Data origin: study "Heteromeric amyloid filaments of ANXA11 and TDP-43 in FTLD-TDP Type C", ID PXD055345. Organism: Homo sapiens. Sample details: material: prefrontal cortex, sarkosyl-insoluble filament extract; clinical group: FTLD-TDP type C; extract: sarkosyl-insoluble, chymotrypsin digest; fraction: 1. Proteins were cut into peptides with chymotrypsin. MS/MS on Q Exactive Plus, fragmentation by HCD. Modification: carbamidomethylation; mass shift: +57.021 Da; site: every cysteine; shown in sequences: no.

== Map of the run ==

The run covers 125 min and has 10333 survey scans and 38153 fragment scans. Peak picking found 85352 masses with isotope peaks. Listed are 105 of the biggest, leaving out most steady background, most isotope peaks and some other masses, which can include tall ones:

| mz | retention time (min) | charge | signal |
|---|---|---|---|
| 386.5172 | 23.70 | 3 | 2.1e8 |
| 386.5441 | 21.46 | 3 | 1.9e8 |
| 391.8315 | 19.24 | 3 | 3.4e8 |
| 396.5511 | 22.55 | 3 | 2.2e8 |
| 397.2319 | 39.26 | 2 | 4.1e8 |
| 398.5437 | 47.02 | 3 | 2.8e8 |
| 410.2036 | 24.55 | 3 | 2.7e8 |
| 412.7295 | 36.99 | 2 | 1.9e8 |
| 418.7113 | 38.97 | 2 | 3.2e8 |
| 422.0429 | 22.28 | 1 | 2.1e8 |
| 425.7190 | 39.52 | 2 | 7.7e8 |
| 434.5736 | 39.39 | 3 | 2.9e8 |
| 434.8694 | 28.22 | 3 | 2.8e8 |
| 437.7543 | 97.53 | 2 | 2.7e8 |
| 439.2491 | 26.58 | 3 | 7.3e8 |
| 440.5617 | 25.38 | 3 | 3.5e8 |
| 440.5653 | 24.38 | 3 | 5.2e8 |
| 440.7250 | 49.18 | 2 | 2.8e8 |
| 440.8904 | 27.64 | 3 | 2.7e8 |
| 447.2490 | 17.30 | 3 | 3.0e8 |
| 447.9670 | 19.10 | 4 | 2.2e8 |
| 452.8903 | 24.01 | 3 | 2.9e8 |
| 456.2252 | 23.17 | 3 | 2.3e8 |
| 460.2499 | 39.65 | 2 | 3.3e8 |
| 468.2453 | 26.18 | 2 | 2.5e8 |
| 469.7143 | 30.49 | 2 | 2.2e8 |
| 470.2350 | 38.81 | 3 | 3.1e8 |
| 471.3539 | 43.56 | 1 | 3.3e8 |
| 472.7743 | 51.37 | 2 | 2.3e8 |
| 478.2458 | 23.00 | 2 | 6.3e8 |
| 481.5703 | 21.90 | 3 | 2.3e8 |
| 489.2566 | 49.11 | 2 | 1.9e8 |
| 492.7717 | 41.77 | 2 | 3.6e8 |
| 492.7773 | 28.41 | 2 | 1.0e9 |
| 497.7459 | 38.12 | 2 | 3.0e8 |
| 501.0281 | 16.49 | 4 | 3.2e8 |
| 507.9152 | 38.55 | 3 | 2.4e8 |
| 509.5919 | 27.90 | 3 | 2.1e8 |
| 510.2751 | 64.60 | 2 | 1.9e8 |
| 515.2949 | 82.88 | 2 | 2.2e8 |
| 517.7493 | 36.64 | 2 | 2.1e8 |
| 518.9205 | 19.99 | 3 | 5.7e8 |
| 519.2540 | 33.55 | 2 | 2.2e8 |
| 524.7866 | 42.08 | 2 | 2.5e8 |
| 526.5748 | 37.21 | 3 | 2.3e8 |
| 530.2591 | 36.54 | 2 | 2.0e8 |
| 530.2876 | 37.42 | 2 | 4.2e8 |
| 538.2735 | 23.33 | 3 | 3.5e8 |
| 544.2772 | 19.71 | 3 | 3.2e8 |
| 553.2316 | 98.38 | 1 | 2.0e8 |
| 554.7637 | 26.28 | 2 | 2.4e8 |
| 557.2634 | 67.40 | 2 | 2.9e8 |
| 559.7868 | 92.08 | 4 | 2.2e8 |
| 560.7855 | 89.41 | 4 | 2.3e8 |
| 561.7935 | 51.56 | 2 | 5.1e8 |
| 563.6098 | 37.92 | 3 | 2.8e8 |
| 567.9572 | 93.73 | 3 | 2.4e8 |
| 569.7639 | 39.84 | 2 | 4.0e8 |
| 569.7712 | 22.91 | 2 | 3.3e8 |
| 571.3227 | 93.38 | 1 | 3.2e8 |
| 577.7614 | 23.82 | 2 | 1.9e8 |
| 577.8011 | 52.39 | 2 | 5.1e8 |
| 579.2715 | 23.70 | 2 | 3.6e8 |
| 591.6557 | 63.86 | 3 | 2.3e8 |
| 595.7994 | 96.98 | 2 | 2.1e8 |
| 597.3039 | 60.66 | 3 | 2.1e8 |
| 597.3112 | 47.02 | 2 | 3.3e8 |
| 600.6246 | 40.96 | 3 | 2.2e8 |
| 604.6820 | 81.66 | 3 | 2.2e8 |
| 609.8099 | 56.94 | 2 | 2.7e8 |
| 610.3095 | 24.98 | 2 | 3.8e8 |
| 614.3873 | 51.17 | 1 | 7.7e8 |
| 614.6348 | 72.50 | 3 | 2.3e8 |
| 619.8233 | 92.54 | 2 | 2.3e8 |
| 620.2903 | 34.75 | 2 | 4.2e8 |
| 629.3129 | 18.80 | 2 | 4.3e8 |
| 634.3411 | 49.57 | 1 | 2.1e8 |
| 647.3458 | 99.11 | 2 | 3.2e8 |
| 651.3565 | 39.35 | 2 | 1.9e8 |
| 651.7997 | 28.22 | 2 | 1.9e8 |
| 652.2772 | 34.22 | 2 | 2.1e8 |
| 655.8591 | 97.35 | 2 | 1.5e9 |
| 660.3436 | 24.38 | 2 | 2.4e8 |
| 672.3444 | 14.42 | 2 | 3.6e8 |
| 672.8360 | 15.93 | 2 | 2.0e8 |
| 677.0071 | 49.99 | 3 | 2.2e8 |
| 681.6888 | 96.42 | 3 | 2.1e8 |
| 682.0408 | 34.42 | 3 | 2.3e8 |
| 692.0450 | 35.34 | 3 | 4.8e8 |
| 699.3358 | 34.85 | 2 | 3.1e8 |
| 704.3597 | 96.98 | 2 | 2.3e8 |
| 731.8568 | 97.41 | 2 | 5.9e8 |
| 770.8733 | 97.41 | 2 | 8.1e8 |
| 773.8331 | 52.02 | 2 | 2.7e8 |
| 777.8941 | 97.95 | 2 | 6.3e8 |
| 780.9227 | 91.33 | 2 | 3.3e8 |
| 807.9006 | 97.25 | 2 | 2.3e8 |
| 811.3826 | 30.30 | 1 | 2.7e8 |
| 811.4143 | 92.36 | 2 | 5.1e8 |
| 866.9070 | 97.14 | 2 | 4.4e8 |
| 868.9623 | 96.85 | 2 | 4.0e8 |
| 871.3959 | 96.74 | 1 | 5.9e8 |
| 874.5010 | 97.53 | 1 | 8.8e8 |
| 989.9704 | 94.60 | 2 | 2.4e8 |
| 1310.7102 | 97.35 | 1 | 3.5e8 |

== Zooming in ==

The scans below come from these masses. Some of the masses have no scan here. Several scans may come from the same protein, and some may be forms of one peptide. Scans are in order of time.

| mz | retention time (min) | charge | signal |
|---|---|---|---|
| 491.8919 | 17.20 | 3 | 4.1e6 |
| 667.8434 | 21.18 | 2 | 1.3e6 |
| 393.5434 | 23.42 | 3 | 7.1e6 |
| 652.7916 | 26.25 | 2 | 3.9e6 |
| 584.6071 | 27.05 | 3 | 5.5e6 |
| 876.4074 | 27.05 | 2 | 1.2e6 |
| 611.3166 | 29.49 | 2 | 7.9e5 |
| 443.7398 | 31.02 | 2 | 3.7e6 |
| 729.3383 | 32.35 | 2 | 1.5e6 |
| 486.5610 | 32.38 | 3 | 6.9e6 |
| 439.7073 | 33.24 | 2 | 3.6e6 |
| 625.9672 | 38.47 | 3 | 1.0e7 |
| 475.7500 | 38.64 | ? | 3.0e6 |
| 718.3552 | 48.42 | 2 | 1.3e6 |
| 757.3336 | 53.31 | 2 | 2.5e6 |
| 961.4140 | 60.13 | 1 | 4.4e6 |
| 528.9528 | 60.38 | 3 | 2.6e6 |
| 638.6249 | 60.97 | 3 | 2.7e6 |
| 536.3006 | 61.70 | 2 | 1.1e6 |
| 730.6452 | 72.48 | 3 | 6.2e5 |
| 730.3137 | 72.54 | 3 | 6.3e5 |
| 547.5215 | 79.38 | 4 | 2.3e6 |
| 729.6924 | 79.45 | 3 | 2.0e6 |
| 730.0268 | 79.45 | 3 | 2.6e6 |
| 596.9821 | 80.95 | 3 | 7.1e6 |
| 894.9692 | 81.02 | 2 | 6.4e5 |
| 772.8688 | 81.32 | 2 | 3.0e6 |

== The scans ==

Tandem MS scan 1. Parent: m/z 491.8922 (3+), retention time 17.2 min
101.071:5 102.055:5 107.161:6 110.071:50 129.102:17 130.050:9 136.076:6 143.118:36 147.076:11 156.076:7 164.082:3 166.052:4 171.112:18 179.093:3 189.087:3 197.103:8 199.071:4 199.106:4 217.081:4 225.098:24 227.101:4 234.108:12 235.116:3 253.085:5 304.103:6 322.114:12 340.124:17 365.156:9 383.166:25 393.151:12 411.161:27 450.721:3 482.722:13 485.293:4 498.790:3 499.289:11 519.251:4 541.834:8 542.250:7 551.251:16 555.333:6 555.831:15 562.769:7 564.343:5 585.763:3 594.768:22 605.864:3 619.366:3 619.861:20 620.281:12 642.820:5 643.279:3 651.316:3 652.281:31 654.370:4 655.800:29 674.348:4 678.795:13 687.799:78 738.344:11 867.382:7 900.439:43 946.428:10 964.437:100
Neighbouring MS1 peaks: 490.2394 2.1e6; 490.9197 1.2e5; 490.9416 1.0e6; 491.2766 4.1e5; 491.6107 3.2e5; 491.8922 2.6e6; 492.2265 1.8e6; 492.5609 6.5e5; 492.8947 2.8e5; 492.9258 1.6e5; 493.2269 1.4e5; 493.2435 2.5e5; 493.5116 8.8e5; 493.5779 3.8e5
Best hit: VADSHPESERISM[Oxidation] - near certain, 99%
From: Spectrin beta chain, non-erythrocytic 1 (SPTBN1, Q01082)
Peak annotations: y1 (166.052), y2 (253.085), y5 (651.316), y6 (738.344), y7 (867.382), y8 (964.437), y8 2+ (482.722), y9 2+ (551.251), y10 2+ (594.768), y11 2+ (652.281), y12 2+ (687.799), b2 (171.112), y2-CH4SO (189.087), y6-CH4SO (674.348), y8-CH4SO (900.439), y8-H2O (946.428), y8-CH4SO 2+ (450.721), y9-CH4SO 2+ (519.251), y9-H2O 2+ (542.250), y10-CH4SO 2+ (562.769), y10-H2O 2+ (585.763), y11-CH4SO 2+ (620.281), y11-H2O 2+ (643.279), y12-CH4SO 2+ (655.800), y12-H2O 2+ (678.795), a2 (143.118), internal SH-CO (197.103), internal ES-H2O (199.071), internal PE-CO (199.106), internal ES (217.081), internal SH (225.098), internal PE (227.101), internal HP (235.116), internal DSH-H2O (322.114), internal DSH (340.124), internal ADSH (411.161), imm(E) (102.055), imm(H) (110.071)

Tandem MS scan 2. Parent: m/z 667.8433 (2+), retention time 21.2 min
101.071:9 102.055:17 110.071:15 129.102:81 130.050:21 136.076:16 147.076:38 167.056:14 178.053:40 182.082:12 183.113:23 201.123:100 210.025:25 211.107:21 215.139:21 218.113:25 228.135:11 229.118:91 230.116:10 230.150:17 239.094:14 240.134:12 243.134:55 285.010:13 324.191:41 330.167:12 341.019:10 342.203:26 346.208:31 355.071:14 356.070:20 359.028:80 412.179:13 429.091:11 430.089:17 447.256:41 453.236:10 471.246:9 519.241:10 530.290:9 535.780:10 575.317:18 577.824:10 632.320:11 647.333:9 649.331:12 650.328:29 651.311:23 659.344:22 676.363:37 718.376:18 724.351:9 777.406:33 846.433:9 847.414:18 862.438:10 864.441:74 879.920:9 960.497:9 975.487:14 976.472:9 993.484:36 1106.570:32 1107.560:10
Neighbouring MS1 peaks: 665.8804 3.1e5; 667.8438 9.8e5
Best hit: EVLESTTQTKAQ - near certain, 99%
From: Spectrin beta chain, non-erythrocytic 1 (SPTBN1, Q01082)
Peak annotations: y1 (147.076), y2 (218.113), y3 (346.208), y4 (447.256), y5 (575.317), y6 (676.363), y7 (777.406), y8 (864.441), y9 (993.484), y10 (1106.570), b2 (229.118), b3 (342.203), b4 (471.246), y1-NH3 (130.050), y8-H2O (846.433), y8-NH3 (847.414), b2-H2O (211.107), b3-H2O (324.191), b4-H2O (453.236), a1 (102.055), a2 (201.123), internal LE-CO (215.139), internal TK (230.150), internal LE (243.134), internal LES (330.167), imm(Q) (101.071)

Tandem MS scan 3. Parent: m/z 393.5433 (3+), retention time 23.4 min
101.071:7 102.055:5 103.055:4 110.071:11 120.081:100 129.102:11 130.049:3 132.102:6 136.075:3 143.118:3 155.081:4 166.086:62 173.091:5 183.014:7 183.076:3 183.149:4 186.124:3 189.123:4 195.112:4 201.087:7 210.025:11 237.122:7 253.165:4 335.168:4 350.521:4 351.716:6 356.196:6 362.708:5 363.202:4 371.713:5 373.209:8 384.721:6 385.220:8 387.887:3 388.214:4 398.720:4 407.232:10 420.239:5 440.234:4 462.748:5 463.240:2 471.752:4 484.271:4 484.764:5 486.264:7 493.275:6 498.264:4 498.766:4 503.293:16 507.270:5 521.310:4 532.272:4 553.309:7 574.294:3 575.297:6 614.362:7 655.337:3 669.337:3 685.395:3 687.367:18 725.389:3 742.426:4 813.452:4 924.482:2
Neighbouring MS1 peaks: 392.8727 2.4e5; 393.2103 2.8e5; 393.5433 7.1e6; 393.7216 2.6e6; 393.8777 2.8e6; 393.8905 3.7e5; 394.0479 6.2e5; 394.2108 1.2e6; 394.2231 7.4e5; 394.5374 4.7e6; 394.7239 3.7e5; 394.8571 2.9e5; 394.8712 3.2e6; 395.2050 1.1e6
Best hit: LRDTKQAEAF - near certain, 99%
From: Spectrin beta chain, non-erythrocytic 1 (SPTBN1, Q01082)
Peak annotations: y1 (166.086), y2 (237.122), b3 (385.220), b4 (486.264), b5 (614.362), b6 (742.426), b6 2+ (371.713), b7 (813.452), b7 2+ (407.232), b8 2+ (471.752), b9 2+ (507.270), b2-NH3 (253.165), b6-NH3 (725.389), b6-H2O 2+ (362.708), b6-NH3 2+ (363.202), b7-NH3 2+ (398.720), b8-H2O (924.482), b8-H2O 2+ (462.748), b8-NH3 2+ (463.240), b9-H2O 2+ (498.264), b9-NH3 2+ (498.766), internal AE-CO (173.091), internal AE-H2O (183.076), internal AE (201.087), imm(Q) (101.071), imm(E) (102.055), imm(F) (120.081)

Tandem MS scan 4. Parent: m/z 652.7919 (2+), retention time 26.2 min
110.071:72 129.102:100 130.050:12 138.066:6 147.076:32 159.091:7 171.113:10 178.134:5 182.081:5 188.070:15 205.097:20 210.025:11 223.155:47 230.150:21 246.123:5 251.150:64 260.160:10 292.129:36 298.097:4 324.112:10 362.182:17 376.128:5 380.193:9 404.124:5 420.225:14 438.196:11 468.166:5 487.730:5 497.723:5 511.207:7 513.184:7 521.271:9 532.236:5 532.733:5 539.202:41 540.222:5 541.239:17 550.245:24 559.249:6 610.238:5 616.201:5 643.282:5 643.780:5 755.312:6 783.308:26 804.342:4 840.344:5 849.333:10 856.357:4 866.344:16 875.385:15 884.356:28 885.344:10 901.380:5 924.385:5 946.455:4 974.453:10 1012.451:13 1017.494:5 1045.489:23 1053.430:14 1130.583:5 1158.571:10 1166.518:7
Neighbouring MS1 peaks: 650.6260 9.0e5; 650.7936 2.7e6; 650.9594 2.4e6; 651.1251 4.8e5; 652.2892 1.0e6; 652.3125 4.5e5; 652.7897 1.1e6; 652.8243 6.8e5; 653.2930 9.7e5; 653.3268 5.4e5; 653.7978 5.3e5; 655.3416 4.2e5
Best hit: HLECNETKSW at M+1 - near certain, 99%
From: Spectrin beta chain, non-erythrocytic 1 (SPTBN1, Q01082)
Peak annotations: y1 (205.097), y2 (292.129), y3 (420.225), y4 (521.271), y7 (924.385), y8 (1053.430), y9 (1166.518), b2 (251.150), b3 (380.193), b4 (540.222), b6 (783.308), b7 (884.356), b8 (1012.451), b9 2+ (550.245), b3-H2O (362.182), b7-H2O (866.344), b8-H2O 2+ (497.723), b9-H2O 2+ (541.239), a2 (223.155), a6 (755.312), a7 (856.357), prec-H2O 2+ (643.282), prec-NH3 2+ (643.780), internal TK (230.150), internal ECN (404.124), imm(H) (110.071), imm(W) (159.091)

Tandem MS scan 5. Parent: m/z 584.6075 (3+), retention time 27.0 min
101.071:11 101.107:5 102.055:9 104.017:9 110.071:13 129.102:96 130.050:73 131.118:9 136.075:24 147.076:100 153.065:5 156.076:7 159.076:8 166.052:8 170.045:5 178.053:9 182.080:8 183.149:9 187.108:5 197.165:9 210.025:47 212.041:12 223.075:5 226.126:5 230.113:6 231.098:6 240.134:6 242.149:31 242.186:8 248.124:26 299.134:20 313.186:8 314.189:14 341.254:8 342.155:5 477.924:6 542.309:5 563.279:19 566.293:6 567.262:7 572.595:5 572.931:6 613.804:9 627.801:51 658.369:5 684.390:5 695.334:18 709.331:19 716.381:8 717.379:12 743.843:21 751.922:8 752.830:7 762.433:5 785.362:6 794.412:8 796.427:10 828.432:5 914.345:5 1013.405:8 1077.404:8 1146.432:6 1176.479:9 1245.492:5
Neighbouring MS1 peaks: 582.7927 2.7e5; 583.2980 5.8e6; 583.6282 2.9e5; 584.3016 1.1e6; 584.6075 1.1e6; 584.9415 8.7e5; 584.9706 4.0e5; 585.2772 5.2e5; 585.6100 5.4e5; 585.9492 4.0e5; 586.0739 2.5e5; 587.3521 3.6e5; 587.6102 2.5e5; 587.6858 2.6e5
Best hit: KIVSSSDVGHDEYSTQ - near certain, 99%
From: Spectrin beta chain, non-erythrocytic 1 (SPTBN1, Q01082)
Peak annotations: y1 (147.076), y2 (248.124), b2 (242.186), b3 (341.254), b7 (717.379), b11 2+ (563.279), b12 2+ (627.801), b13 2+ (709.331), y1-NH3 (130.050), y2-H2O (230.113), y2-NH3 (231.098), b14-H2O 2+ (743.843), a1 (101.107), internal VS (187.108), imm(Q) (101.071), imm(E) (102.055), imm(H) (110.071), imm(Y) (136.075)

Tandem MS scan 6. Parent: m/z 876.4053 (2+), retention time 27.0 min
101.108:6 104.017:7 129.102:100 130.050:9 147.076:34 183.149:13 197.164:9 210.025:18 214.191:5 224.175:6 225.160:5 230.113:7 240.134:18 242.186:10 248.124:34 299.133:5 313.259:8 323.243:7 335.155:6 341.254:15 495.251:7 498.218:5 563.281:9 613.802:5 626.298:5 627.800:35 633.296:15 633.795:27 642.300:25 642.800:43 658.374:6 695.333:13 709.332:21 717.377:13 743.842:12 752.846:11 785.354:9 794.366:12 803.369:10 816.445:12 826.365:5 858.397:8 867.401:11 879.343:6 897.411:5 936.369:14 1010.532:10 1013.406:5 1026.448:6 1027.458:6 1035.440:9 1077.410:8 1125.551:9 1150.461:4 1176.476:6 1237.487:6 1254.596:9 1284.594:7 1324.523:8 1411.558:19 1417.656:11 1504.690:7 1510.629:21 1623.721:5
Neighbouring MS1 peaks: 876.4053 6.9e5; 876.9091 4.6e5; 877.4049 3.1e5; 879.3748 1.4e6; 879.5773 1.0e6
The same neutral mass as scan 5, in a different charge state and at about the same time. Recurring here: that scan's b2, b3, b7, b11 2+, b12 2+, b13 2+, y1 and y2.
Best hit: KIVSSSDVGHDEYSTQ - near certain, 99%
From: Spectrin beta chain, non-erythrocytic 1 (SPTBN1, Q01082)
Peak annotations: y1 (147.076), y2 (248.124), y3 (335.155), y4 (498.218), y7 (879.343), y8 (936.369), y9 (1035.440), y10 (1150.461), y11 (1237.487), y12 (1324.523), y13 (1411.558), y14 (1510.629), y15 (1623.721), b2 (242.186), b3 (341.254), b7 (717.377), b8 (816.445), b10 (1010.532), b11 (1125.551), b11 2+ (563.281), b12 (1254.596), b12 2+ (627.800), b13 (1417.656), b13 2+ (709.332), b14 (1504.690), b14 2+ (752.846), b15 2+ (803.369), y1-NH3 (130.050), y2-H2O (230.113), b2-H2O (224.175), b2-NH3 (225.160), b3-H2O (323.243), b14-H2O 2+ (743.842), b15-H2O 2+ (794.366), a1 (101.108), a2 (214.191), a3 (313.259), prec-H2O 2+ (867.401)

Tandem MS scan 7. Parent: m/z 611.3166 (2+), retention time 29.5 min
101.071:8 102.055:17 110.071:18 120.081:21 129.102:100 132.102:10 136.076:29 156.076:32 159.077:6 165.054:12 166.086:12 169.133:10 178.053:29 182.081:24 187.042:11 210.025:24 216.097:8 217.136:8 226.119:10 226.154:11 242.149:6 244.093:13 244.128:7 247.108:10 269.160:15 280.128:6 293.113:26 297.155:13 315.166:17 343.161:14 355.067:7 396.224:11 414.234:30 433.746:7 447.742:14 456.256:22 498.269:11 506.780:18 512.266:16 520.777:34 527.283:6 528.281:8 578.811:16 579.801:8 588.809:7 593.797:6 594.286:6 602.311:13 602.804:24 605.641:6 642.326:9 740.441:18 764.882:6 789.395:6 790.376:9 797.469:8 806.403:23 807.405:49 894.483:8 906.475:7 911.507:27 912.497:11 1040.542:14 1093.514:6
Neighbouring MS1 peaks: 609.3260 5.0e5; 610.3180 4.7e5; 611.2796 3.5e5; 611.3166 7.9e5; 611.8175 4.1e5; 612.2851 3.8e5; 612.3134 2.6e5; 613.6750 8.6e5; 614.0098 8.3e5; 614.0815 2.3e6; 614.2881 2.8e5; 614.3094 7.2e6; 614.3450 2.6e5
Best hit: KLRLNDGNEY - near certain, 99%
From: Spectrin beta chain, non-erythrocytic 1 (SPTBN1, Q01082)
Peak annotations: y1 (182.081), y9 (1093.514), b6 (740.441), b7 (797.469), b8 (911.507), b8 2+ (456.256), b9 (1040.542), b9 2+ (520.777), y2-H2O (293.113), b8-NH3 (894.483), b8-NH3 2+ (447.742), b9-NH3 2+ (512.266), prec-H2O 2+ (602.311), prec-NH3 2+ (602.804), internal LND (343.161), imm(E) (102.055), imm(Y) (136.076)

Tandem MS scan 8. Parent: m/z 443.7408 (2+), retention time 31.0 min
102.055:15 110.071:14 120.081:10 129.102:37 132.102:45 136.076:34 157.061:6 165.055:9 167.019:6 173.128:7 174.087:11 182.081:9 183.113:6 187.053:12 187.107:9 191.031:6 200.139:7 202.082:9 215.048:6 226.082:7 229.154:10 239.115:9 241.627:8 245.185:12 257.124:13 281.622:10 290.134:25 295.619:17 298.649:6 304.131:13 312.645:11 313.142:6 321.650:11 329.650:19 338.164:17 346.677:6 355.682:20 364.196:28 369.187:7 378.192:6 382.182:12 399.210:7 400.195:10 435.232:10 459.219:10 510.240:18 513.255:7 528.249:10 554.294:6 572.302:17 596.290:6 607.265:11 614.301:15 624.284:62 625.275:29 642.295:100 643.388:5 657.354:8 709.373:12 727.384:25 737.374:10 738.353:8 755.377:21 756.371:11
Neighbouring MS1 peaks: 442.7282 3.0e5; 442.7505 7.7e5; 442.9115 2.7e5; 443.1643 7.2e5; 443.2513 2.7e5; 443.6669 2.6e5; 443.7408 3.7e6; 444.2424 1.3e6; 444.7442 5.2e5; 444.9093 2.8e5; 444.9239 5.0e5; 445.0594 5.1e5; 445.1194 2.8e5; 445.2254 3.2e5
Best hit: ENRQNLL - very likely, 90%
From: Spectrin beta chain, non-erythrocytic 1 (SPTBN1, Q01082)
Peak annotations: y1 (132.102), y2 (245.185), y5 (643.388), b3 (400.195), b4 (528.249), b5 (642.295), b5 2+ (321.650), b6 (755.377), b6 2+ (378.192), b2-H2O (226.082), b3-H2O (382.182), b4-H2O (510.240), b5-H2O (624.284), b5-NH3 (625.275), b5-H2O 2+ (312.645), b6-H2O (737.374), b6-NH3 (738.353), b6-H2O 2+ (369.187), a1 (102.055), a5 (614.301), a6 (727.384), prec-NH3 2+ (435.232), internal NRQ (399.210), internal NRQN (513.255)

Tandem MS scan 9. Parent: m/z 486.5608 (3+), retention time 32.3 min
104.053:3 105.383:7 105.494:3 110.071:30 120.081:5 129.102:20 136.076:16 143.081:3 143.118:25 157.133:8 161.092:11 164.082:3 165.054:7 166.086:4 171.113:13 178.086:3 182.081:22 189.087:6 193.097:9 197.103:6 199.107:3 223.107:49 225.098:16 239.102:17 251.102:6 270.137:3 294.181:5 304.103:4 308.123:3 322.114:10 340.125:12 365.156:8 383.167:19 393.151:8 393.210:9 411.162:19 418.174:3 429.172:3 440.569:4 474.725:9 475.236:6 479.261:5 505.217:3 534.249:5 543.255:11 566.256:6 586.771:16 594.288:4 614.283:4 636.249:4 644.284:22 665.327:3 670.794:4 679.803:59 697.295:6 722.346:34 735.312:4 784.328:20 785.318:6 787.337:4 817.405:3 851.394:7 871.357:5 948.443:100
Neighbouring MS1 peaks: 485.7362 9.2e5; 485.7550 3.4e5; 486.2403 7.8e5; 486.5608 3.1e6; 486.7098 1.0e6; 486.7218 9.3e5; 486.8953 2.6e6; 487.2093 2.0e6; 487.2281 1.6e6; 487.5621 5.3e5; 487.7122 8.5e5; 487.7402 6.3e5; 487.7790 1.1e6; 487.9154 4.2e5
Against scan 1, the neutral mass is about 15.99 Da lighter. Recurring here: that scan's b2. Moved by the same mass, divided by the ion's charge: scan 1's y6 to 722.346, y7 to 851.394, y8 to 948.443, y8 2+ to 474.725, y9 2+ to 543.255.
Best hit: VADSHPESERISM - near certain, 99%
From: Spectrin beta chain, non-erythrocytic 1 (SPTBN1, Q01082)
Peak annotations: y6 (722.346), y7 (851.394), y8 (948.443), y8 2+ (474.725), y9 2+ (543.255), y10 2+ (586.771), y11 2+ (644.284), y12 2+ (679.803), b2 (171.113), y9-H2O 2+ (534.249), y12-H2O 2+ (670.794), a2 (143.118), internal SH-CO (197.103), internal SH (225.098), internal DSH-H2O (322.114), internal DSH (340.125), internal ADSH (411.162), imm(M) (104.053), imm(H) (110.071)

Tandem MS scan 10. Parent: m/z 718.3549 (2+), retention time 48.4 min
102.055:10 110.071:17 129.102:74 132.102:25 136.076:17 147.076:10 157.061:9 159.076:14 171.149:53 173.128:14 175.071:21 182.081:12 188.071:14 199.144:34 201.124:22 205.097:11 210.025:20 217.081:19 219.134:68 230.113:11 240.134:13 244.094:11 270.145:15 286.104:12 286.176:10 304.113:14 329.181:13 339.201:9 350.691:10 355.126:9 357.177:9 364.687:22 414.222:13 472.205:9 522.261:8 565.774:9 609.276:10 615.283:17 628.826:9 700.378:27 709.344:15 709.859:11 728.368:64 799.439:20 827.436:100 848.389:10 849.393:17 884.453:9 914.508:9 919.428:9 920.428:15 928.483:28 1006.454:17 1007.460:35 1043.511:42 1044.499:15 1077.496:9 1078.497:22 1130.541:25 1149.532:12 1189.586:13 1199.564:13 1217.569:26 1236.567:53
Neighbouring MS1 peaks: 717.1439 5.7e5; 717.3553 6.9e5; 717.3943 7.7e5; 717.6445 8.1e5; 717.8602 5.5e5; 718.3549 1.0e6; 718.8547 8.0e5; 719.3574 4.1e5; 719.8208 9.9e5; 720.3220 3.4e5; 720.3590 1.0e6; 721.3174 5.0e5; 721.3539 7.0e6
Best hit: ERSQNIVTDSSSL - near certain, 99%
From: Spectrin beta chain, non-erythrocytic 1 (SPTBN1, Q01082)
Peak annotations: y1 (132.102), y2 (219.134), y6 (609.276), b5 (615.283), b6 (728.368), b6 2+ (364.687), b7 (827.436), b7 2+ (414.222), b8 (928.483), b9 (1043.511), b9 2+ (522.261), b10 (1130.541), b10 2+ (565.774), b11 (1217.569), y2-H2O (201.124), b11-H2O (1199.564), a1 (102.055), a6 (700.378), a7 (799.439), a11 (1189.586), prec-H2O 2+ (709.344), internal TDS-H2O (286.104), internal TDS (304.113)

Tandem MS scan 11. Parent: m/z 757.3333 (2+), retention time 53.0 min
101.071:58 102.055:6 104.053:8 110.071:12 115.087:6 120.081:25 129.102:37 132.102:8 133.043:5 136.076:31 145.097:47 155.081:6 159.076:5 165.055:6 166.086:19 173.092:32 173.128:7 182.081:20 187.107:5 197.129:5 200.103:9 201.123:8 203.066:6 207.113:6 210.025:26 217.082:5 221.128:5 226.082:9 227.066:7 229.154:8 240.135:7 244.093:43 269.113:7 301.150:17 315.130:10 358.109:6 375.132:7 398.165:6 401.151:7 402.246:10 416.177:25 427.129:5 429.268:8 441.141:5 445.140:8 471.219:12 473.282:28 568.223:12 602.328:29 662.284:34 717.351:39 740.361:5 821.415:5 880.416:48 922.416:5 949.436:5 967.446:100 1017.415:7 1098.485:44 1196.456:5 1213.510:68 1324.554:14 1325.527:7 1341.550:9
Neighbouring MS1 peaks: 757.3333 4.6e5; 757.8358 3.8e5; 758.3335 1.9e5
Best hit: TAQDMSYDEARNL - near certain, 99%
From: Spectrin beta chain, non-erythrocytic 1 (SPTBN1, Q01082)
Peak annotations: y1 (132.102), y3 (402.246), y4 (473.282), y5 (602.328), y6 (717.351), y7 (880.416), y8 (967.446), y9 (1098.485), y10 (1213.510), b2 (173.092), b3 (301.150), b4 (416.177), y8-H2O (949.436), y11-NH3 (1324.554), y11-H2O 2+ (662.284), b2-H2O (155.081), b4-H2O (398.165), a2 (145.097), internal AQ (200.103), internal QD (244.093), internal AQD (315.130), internal QDM (375.132), imm(Q) (101.071), imm(E) (102.055), imm(M) (104.053), imm(Y) (136.076)

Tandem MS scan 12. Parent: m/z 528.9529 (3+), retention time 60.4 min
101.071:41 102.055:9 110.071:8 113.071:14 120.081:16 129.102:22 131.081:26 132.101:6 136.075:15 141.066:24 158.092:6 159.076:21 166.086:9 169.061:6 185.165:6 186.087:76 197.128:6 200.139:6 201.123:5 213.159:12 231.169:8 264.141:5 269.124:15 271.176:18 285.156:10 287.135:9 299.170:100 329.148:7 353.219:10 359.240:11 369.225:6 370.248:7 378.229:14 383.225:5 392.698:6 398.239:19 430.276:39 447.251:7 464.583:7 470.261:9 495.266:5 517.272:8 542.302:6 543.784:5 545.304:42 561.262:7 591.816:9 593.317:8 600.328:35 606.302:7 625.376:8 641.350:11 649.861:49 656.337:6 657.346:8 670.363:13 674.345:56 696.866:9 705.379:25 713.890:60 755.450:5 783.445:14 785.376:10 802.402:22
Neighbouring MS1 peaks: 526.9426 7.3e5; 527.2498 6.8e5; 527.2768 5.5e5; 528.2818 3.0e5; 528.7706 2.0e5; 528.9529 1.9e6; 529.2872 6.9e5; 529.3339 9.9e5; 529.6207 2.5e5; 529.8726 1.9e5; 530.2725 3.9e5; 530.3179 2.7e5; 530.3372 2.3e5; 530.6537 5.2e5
Best hit: GTQVRQLQEDAARL - near certain, 99%
From: Spectrin beta chain, non-erythrocytic 1 (SPTBN1, Q01082)
Peak annotations: y1 (132.101), y3 (359.240), y4 (430.276), y5 (545.304), y6 (674.345), y7 (802.402), y10 2+ (600.328), y11 2+ (649.861), y12 2+ (713.890), b2 (159.076), b3 (287.135), b5 (542.302), b6 (670.363), b7 (783.445), y2-NH3 (271.176), y6-H2O (656.337), y7-NH3 (785.376), y7-H2O 2+ (392.698), y10-NH3 2+ (591.816), y11-NH3 2+ (641.350), y12-NH3 2+ (705.379), b2-H2O (141.066), b3-H2O (269.124), b7-H2O 2+ (383.225), b8-H2O 2+ (447.251), a2 (131.081), a7 (755.450), imm(Q) (101.071), imm(E) (102.055)

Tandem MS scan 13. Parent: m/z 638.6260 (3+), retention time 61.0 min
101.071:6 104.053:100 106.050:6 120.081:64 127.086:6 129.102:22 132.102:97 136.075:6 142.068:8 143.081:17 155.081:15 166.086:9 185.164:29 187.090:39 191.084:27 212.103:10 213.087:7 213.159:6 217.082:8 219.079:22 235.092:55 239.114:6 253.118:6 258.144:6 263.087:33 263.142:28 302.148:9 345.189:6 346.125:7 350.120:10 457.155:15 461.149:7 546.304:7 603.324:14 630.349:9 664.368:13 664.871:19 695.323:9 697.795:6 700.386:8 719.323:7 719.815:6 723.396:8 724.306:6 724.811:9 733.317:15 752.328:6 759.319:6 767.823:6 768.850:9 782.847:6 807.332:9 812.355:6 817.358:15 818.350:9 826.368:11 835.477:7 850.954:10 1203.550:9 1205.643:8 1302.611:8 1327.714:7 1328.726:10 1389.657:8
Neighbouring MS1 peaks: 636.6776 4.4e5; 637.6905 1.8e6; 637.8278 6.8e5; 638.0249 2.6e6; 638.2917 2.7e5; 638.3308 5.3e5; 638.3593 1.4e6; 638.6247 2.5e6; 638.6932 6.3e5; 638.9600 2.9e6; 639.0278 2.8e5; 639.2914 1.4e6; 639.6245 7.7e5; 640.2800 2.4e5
Best hit: MMSEEKAKDEQSAVSML - near certain, 99%
From: Spectrin beta chain, non-erythrocytic 1 (SPTBN1, Q01082)
Peak annotations: y1 (132.102), y2 (263.142), b2 (263.087), b3 (350.120), b7 (807.332), b12 2+ (697.795), b13 2+ (733.317), b14 2+ (782.847), b15 2+ (826.368), b4-H2O (461.149), b13-H2O 2+ (724.306), b15-H2O 2+ (817.358), a2 (235.092), internal MS-CO (191.084), internal SE (217.082), internal MS (219.079), internal EK (258.144), internal SEE (346.125), imm(Q) (101.071), imm(M) (104.053), b13-H2O 2+ isotope (724.811)

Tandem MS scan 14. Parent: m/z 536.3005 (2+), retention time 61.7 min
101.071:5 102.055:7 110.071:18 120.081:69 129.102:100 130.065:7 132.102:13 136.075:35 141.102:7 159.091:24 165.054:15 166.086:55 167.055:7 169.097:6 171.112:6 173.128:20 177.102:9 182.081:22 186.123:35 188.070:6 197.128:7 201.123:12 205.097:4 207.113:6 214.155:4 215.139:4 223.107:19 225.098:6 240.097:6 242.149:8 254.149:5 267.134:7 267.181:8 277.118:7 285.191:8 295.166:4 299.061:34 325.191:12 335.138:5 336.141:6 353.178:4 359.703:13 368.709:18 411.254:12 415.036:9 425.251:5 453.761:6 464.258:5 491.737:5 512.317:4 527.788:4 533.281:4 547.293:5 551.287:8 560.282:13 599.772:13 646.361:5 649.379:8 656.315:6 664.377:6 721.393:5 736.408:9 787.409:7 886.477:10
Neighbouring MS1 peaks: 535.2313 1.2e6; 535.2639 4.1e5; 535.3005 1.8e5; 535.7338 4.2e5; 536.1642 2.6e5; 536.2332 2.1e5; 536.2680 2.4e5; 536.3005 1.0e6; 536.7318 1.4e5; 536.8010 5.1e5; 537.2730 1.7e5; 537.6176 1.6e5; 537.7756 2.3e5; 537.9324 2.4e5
Best hit: GKVNIHSIGF - near certain, 99%
From: Galectin-8 (LGALS8, O00214)
Peak annotations: y1 (166.086), y2 (223.107), y5 (560.282), y7 (787.409), y8 (886.477), b2 (186.123), b3 (285.191), b5 (512.317), b6 (649.379), b6 2+ (325.191), b7 (736.408), b7 2+ (368.709), b8 2+ (425.251), b9 2+ (453.761), y2-H2O (205.097), b2-NH3 (169.097), b3-H2O (267.181), b7-H2O 2+ (359.703), prec-NH3 2+ (527.788), internal VNIH (464.258), imm(H) (110.071), imm(F) (120.081)

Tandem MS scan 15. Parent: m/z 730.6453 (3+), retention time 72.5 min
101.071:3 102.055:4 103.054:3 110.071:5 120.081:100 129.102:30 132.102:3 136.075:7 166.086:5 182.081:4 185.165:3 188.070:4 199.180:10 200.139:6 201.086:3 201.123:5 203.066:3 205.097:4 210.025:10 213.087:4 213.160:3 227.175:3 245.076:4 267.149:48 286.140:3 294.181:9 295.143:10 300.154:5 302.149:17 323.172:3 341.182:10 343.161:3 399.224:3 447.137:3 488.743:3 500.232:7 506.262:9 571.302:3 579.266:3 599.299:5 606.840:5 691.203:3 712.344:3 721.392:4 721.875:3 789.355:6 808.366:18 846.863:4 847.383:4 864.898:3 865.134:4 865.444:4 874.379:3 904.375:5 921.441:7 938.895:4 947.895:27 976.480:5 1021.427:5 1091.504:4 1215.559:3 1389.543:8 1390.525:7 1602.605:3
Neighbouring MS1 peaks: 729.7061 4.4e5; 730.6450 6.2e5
Best hit: FFSDDEEDLDERGQPDKF at M+1 - near certain, 99%
From: Protein LRATD1 (LRATD1, Q96KN4)
Peak annotations: y1 (166.086), y2 (294.181), y4 (506.262), y8 (976.480), y8 2+ (488.743), y9 (1091.504), y13 2+ (789.355), y14 2+ (846.863), y15 2+ (904.375), y16 2+ (947.895), y17 2+ (1021.427), b2 (295.143), y16-H2O 2+ (938.895), a2 (267.149), internal SD (203.066), internal PD (213.087), internal DE (245.076), internal PDK (341.182), imm(Q) (101.071), imm(E) (102.055), imm(F) (120.081)

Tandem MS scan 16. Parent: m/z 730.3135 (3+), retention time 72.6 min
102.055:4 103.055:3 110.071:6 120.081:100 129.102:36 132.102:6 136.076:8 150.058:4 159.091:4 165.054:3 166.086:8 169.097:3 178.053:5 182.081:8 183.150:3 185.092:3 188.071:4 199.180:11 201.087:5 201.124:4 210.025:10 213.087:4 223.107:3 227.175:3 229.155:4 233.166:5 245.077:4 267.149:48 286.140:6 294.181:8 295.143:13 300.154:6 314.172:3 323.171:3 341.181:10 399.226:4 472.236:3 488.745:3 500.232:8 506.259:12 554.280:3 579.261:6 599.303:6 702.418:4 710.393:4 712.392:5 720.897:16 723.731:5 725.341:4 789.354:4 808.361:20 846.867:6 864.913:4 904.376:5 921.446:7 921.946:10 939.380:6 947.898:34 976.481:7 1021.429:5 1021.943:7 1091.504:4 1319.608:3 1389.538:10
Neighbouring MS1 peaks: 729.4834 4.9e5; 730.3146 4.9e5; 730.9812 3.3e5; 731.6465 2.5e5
Best hit: FFSDDEEDLDERGQPDKF - near certain, 99%
From: Protein LRATD1 (LRATD1, Q96KN4)
Peak annotations: y1 (166.086), y2 (294.181), y4 (506.259), y8 (976.481), y8 2+ (488.745), y9 (1091.504), y11 (1319.608), y13 2+ (789.354), y14 2+ (846.867), y15 2+ (904.376), y16 2+ (947.898), y17 2+ (1021.429), b2 (295.143), b16-H2O 2+ (939.380), a2 (267.149), internal PD-CO (185.092), internal PD (213.087), internal DE (245.077), internal PDK (341.181), imm(E) (102.055), imm(F) (120.081)

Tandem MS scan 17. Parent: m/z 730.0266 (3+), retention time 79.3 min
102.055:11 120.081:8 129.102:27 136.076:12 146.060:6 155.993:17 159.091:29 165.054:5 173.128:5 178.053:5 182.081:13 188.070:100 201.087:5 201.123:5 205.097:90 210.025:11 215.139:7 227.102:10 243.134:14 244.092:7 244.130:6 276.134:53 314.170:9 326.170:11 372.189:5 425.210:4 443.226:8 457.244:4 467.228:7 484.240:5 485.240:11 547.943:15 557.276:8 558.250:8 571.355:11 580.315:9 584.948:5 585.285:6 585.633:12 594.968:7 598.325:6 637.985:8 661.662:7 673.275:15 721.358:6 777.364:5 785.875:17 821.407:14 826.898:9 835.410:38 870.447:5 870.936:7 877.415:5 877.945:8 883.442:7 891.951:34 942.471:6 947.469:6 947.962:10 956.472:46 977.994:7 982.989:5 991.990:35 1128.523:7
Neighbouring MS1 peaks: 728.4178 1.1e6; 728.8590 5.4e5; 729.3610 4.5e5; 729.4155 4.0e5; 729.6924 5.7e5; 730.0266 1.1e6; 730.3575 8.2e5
Best hit: AGDKADDIQKRENEVLEAW at M+1 - near certain, 99%
From: Spectrin beta chain, non-erythrocytic 1 (SPTBN1, Q01082)
Peak annotations: y1 (205.097), y2 (276.134), b3 (244.092), b4 (372.189), b5 (443.226), b6 (558.250), b7 (673.275), b13 2+ (721.358), b14 2+ (785.875), b15 2+ (835.410), b16 2+ (891.951), b17 2+ (956.472), b18 2+ (991.990), y9-NH3 (1128.523), b5-H2O (425.210), b14-NH3 2+ (777.364), b15-NH3 2+ (826.898), b16-NH3 2+ (883.442), b17-H2O 2+ (947.469), b17-NH3 2+ (947.962), b18-H2O 2+ (982.989), internal EA (201.087), internal LE-CO (215.139), internal LE (243.134), internal DK (244.130), internal LEA (314.170), imm(E) (102.055), imm(W) (159.091)

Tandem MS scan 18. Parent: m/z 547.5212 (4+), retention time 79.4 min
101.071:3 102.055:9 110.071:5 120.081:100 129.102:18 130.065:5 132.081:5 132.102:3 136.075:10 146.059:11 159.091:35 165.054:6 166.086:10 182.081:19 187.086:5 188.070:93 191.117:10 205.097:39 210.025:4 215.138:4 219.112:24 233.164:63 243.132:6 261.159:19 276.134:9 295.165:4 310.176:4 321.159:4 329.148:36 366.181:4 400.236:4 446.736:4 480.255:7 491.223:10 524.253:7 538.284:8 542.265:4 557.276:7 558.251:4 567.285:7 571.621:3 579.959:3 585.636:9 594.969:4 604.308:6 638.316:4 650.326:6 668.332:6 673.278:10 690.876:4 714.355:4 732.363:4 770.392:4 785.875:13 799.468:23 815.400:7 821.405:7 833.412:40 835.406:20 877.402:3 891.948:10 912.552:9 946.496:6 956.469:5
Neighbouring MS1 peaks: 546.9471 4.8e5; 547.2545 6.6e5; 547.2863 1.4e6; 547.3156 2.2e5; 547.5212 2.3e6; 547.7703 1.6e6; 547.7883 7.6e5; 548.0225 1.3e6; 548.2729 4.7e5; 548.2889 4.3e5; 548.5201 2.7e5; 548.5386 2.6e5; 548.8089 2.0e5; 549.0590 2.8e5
Best hit: AGDKADDIQKRENEVLEAW - very likely, 90%
From: Spectrin beta chain, non-erythrocytic 1 (SPTBN1, Q01082)
Peak annotations: y1 (205.097), y2 (276.134), b6 (558.251), b7 (673.278), b14 2+ (785.875), b14 3+ (524.253), b15 2+ (835.406), b15 3+ (557.276), b16 2+ (891.948), b16 3+ (594.969), b17 2+ (956.469), y1-H2O (187.086), a2 (101.071), imm(E) (102.055), imm(W) (159.091)

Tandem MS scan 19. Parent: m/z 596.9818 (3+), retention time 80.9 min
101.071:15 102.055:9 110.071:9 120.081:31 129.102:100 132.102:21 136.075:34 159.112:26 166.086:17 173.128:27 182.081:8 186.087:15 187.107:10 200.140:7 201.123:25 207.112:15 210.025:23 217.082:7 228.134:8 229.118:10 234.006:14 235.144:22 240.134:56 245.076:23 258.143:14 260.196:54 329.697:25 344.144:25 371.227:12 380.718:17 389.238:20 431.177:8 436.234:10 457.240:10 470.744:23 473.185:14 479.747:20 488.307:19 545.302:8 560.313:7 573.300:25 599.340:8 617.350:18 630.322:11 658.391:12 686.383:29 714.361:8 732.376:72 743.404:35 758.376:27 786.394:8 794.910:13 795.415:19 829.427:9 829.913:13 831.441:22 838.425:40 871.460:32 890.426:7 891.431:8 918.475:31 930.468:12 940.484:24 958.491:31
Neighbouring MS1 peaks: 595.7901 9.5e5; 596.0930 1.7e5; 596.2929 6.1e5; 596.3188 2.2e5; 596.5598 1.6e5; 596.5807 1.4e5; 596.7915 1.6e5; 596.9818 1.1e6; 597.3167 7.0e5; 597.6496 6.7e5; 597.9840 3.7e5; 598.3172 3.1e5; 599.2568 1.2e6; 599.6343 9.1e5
Best hit: LSSREIGQSVDEVEKL - near certain, 99%
From: Spectrin beta chain, non-erythrocytic 1 (SPTBN1, Q01082)
Peak annotations: y1 (132.102), y2 (260.196), y3 (389.238), y4 (488.307), y5 (617.350), y6 (732.376), y7 (831.441), y8 (918.475), y14 2+ (794.910), y15 2+ (838.425), b2 (201.123), b5 (573.300), b6 (686.383), b7 (743.404), b8 (871.460), b8 2+ (436.234), b9 (958.491), b9 2+ (479.747), b15 2+ (829.427), y3-H2O (371.227), y5-H2O (599.340), y6-H2O (714.361), y14-NH3 2+ (786.394), y15-NH3 2+ (829.913), b9-H2O (940.484), b9-H2O 2+ (470.744), a2 (173.128), a5 (545.302), a6 (658.391), internal SV-CO (159.112), internal GQ (186.087), internal SV (187.107), internal DE-CO (217.082), internal EV (229.118), internal EK-H2O (240.134), internal DE (245.076), internal EK (258.143), internal VDE (344.144), internal SVDE (431.177), internal DEVE (473.185), imm(Q) (101.071), imm(E) (102.055), y14 2+ isotope (795.415)

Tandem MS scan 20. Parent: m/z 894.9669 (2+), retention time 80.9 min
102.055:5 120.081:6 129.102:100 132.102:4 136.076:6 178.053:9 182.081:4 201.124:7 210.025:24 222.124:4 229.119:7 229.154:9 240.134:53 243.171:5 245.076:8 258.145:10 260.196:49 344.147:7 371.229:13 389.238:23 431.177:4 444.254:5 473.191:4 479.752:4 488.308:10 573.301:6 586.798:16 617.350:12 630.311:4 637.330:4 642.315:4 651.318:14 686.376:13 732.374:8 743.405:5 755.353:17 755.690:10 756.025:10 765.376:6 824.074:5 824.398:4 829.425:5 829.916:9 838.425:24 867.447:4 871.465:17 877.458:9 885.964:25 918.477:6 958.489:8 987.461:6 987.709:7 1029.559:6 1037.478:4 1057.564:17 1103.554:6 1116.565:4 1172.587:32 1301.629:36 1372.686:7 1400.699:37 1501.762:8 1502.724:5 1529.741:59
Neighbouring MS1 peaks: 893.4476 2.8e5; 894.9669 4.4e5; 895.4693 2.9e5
The same neutral mass as scan 19, at another charge and at about the same time. Shared peaks include scan 19's y1, y2, y3, y4, y5, y6, y8 and y15 2+.
Best hit: LSSREIGQSVDEVEKL - near certain, 99%
From: Spectrin beta chain, non-erythrocytic 1 (SPTBN1, Q01082)
Peak annotations: y1 (132.102), y2 (260.196), y3 (389.238), y4 (488.308), y5 (617.350), y6 (732.374), y8 (918.477), y10 (1103.554), y13 (1501.762), y15 2+ (838.425), b2 (201.124), b4 (444.254), b5 (573.301), b6 (686.376), b7 (743.405), b8 (871.465), b9 (958.489), b9 2+ (479.752), b10 (1057.564), b11 (1172.587), b11 2+ (586.798), b12 (1301.629), b12 2+ (651.318), b13 (1400.699), b14 (1529.741), b14 2+ (765.376), b15 2+ (829.425), y2-NH3 (243.171), y3-H2O (371.229), y15-NH3 2+ (829.916), b12-H2O 2+ (642.315), prec-H2O 2+ (885.964), internal EV (229.119), internal EK-H2O (240.134), internal DE (245.076), internal EK (258.145), internal VDE (344.147), internal SVDE (431.177), internal DEVE (473.191), imm(E) (102.055)

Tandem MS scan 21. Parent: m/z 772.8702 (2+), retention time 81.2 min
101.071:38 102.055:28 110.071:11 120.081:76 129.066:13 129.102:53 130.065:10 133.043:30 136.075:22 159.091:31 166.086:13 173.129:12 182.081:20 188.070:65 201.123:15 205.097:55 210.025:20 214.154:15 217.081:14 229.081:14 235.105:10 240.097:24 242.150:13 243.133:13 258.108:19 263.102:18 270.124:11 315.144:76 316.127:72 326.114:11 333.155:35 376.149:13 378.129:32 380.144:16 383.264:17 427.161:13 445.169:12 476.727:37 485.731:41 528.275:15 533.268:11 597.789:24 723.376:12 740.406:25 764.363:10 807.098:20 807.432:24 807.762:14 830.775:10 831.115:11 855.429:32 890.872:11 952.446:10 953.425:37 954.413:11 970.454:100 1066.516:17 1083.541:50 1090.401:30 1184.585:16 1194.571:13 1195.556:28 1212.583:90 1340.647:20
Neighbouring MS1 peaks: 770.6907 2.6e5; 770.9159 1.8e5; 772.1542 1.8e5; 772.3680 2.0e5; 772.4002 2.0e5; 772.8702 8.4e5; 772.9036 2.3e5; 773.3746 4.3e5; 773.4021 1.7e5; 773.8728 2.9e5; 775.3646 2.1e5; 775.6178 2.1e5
Best hit: QLNREVDDLEQW - near certain, 99%
From: Spectrin beta chain, non-erythrocytic 1 (SPTBN1, Q01082)
Peak annotations: y1 (205.097), y2 (333.155), b2 (242.150), b6 (740.406), b7 (855.429), b8 (970.454), b8 2+ (485.731), b9 (1083.541), b10 (1212.583), b11 (1340.647), y2-H2O (315.144), y2-NH3 (316.127), y3-NH3 (445.169), b6-NH3 (723.376), b8-H2O (952.446), b8-NH3 (953.425), b8-H2O 2+ (476.727), b9-NH3 (1066.516), b9-H2O 2+ (533.268), b10-H2O (1194.571), b10-NH3 (1195.556), b10-H2O 2+ (597.789), a1 (101.071), a2 (214.154), a10 (1184.585), prec-NH3 2+ (764.363), internal EQ-H2O (240.097), internal LE (243.133), internal EQ (258.108), imm(E) (102.055), imm(W) (159.091)

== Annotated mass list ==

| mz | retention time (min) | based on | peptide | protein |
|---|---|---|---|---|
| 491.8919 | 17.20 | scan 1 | VADSHPESERISM[Oxidation] | SPTBN1 |
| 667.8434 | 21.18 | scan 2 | EVLESTTQTKAQ | SPTBN1 |
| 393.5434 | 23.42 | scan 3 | LRDTKQAEAF | SPTBN1 |
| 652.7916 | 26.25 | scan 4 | HLECNETKSW at M+1 | SPTBN1 |
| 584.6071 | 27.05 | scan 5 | KIVSSSDVGHDEYSTQ | SPTBN1 |
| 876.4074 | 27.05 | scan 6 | KIVSSSDVGHDEYSTQ | SPTBN1 |
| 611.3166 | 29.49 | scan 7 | KLRLNDGNEY | SPTBN1 |
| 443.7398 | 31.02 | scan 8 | ENRQNLL | SPTBN1 |
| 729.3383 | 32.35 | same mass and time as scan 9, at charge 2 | VADSHPESERISM | SPTBN1 |
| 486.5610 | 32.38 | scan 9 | VADSHPESERISM | SPTBN1 |
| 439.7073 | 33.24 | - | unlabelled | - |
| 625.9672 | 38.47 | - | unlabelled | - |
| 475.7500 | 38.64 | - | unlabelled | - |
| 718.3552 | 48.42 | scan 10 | ERSQNIVTDSSSL | SPTBN1 |
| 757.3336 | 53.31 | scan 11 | TAQDMSYDEARNL | SPTBN1 |
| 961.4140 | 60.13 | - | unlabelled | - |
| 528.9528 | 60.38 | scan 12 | GTQVRQLQEDAARL | SPTBN1 |
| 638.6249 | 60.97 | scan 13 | MMSEEKAKDEQSAVSML | SPTBN1 |
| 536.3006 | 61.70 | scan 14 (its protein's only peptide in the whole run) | GKVNIHSIGF | LGALS8 (rests on one peptide) |
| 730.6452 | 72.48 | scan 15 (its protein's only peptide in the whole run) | FFSDDEEDLDERGQPDKF at M+1 | LRATD1 (rests on one peptide) |
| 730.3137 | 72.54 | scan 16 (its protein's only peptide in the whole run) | FFSDDEEDLDERGQPDKF | LRATD1 (rests on one peptide) |
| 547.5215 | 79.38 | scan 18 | AGDKADDIQKRENEVLEAW | SPTBN1 |
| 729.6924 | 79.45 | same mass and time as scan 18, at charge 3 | AGDKADDIQKRENEVLEAW | SPTBN1 |
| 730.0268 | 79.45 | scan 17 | AGDKADDIQKRENEVLEAW at M+1 | SPTBN1 |
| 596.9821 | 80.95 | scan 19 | LSSREIGQSVDEVEKL | SPTBN1 |
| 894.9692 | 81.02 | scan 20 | LSSREIGQSVDEVEKL | SPTBN1 |
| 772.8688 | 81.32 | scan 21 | QLNREVDDLEQW | SPTBN1 |

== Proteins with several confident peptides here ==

- Scans 1, 2, 3, 4, 5, 6, 7, 8, 9, 10, 11, 12, 13, 17, 18, 19, 20 and 21: 14 peptides of Spectrin beta chain, non-erythrocytic 1 (SPTBN1, Q01082). These scans cover residues 765-780, 961-970, 1159-1165, 1175-1184, 1297-1309, 1363-1374, 1546-1558, 1615-1631, 1659-1671, 1702-1713, 1857-1870, 1875-1893, 2040-2055 and 2276-2285 of its 2364 residues.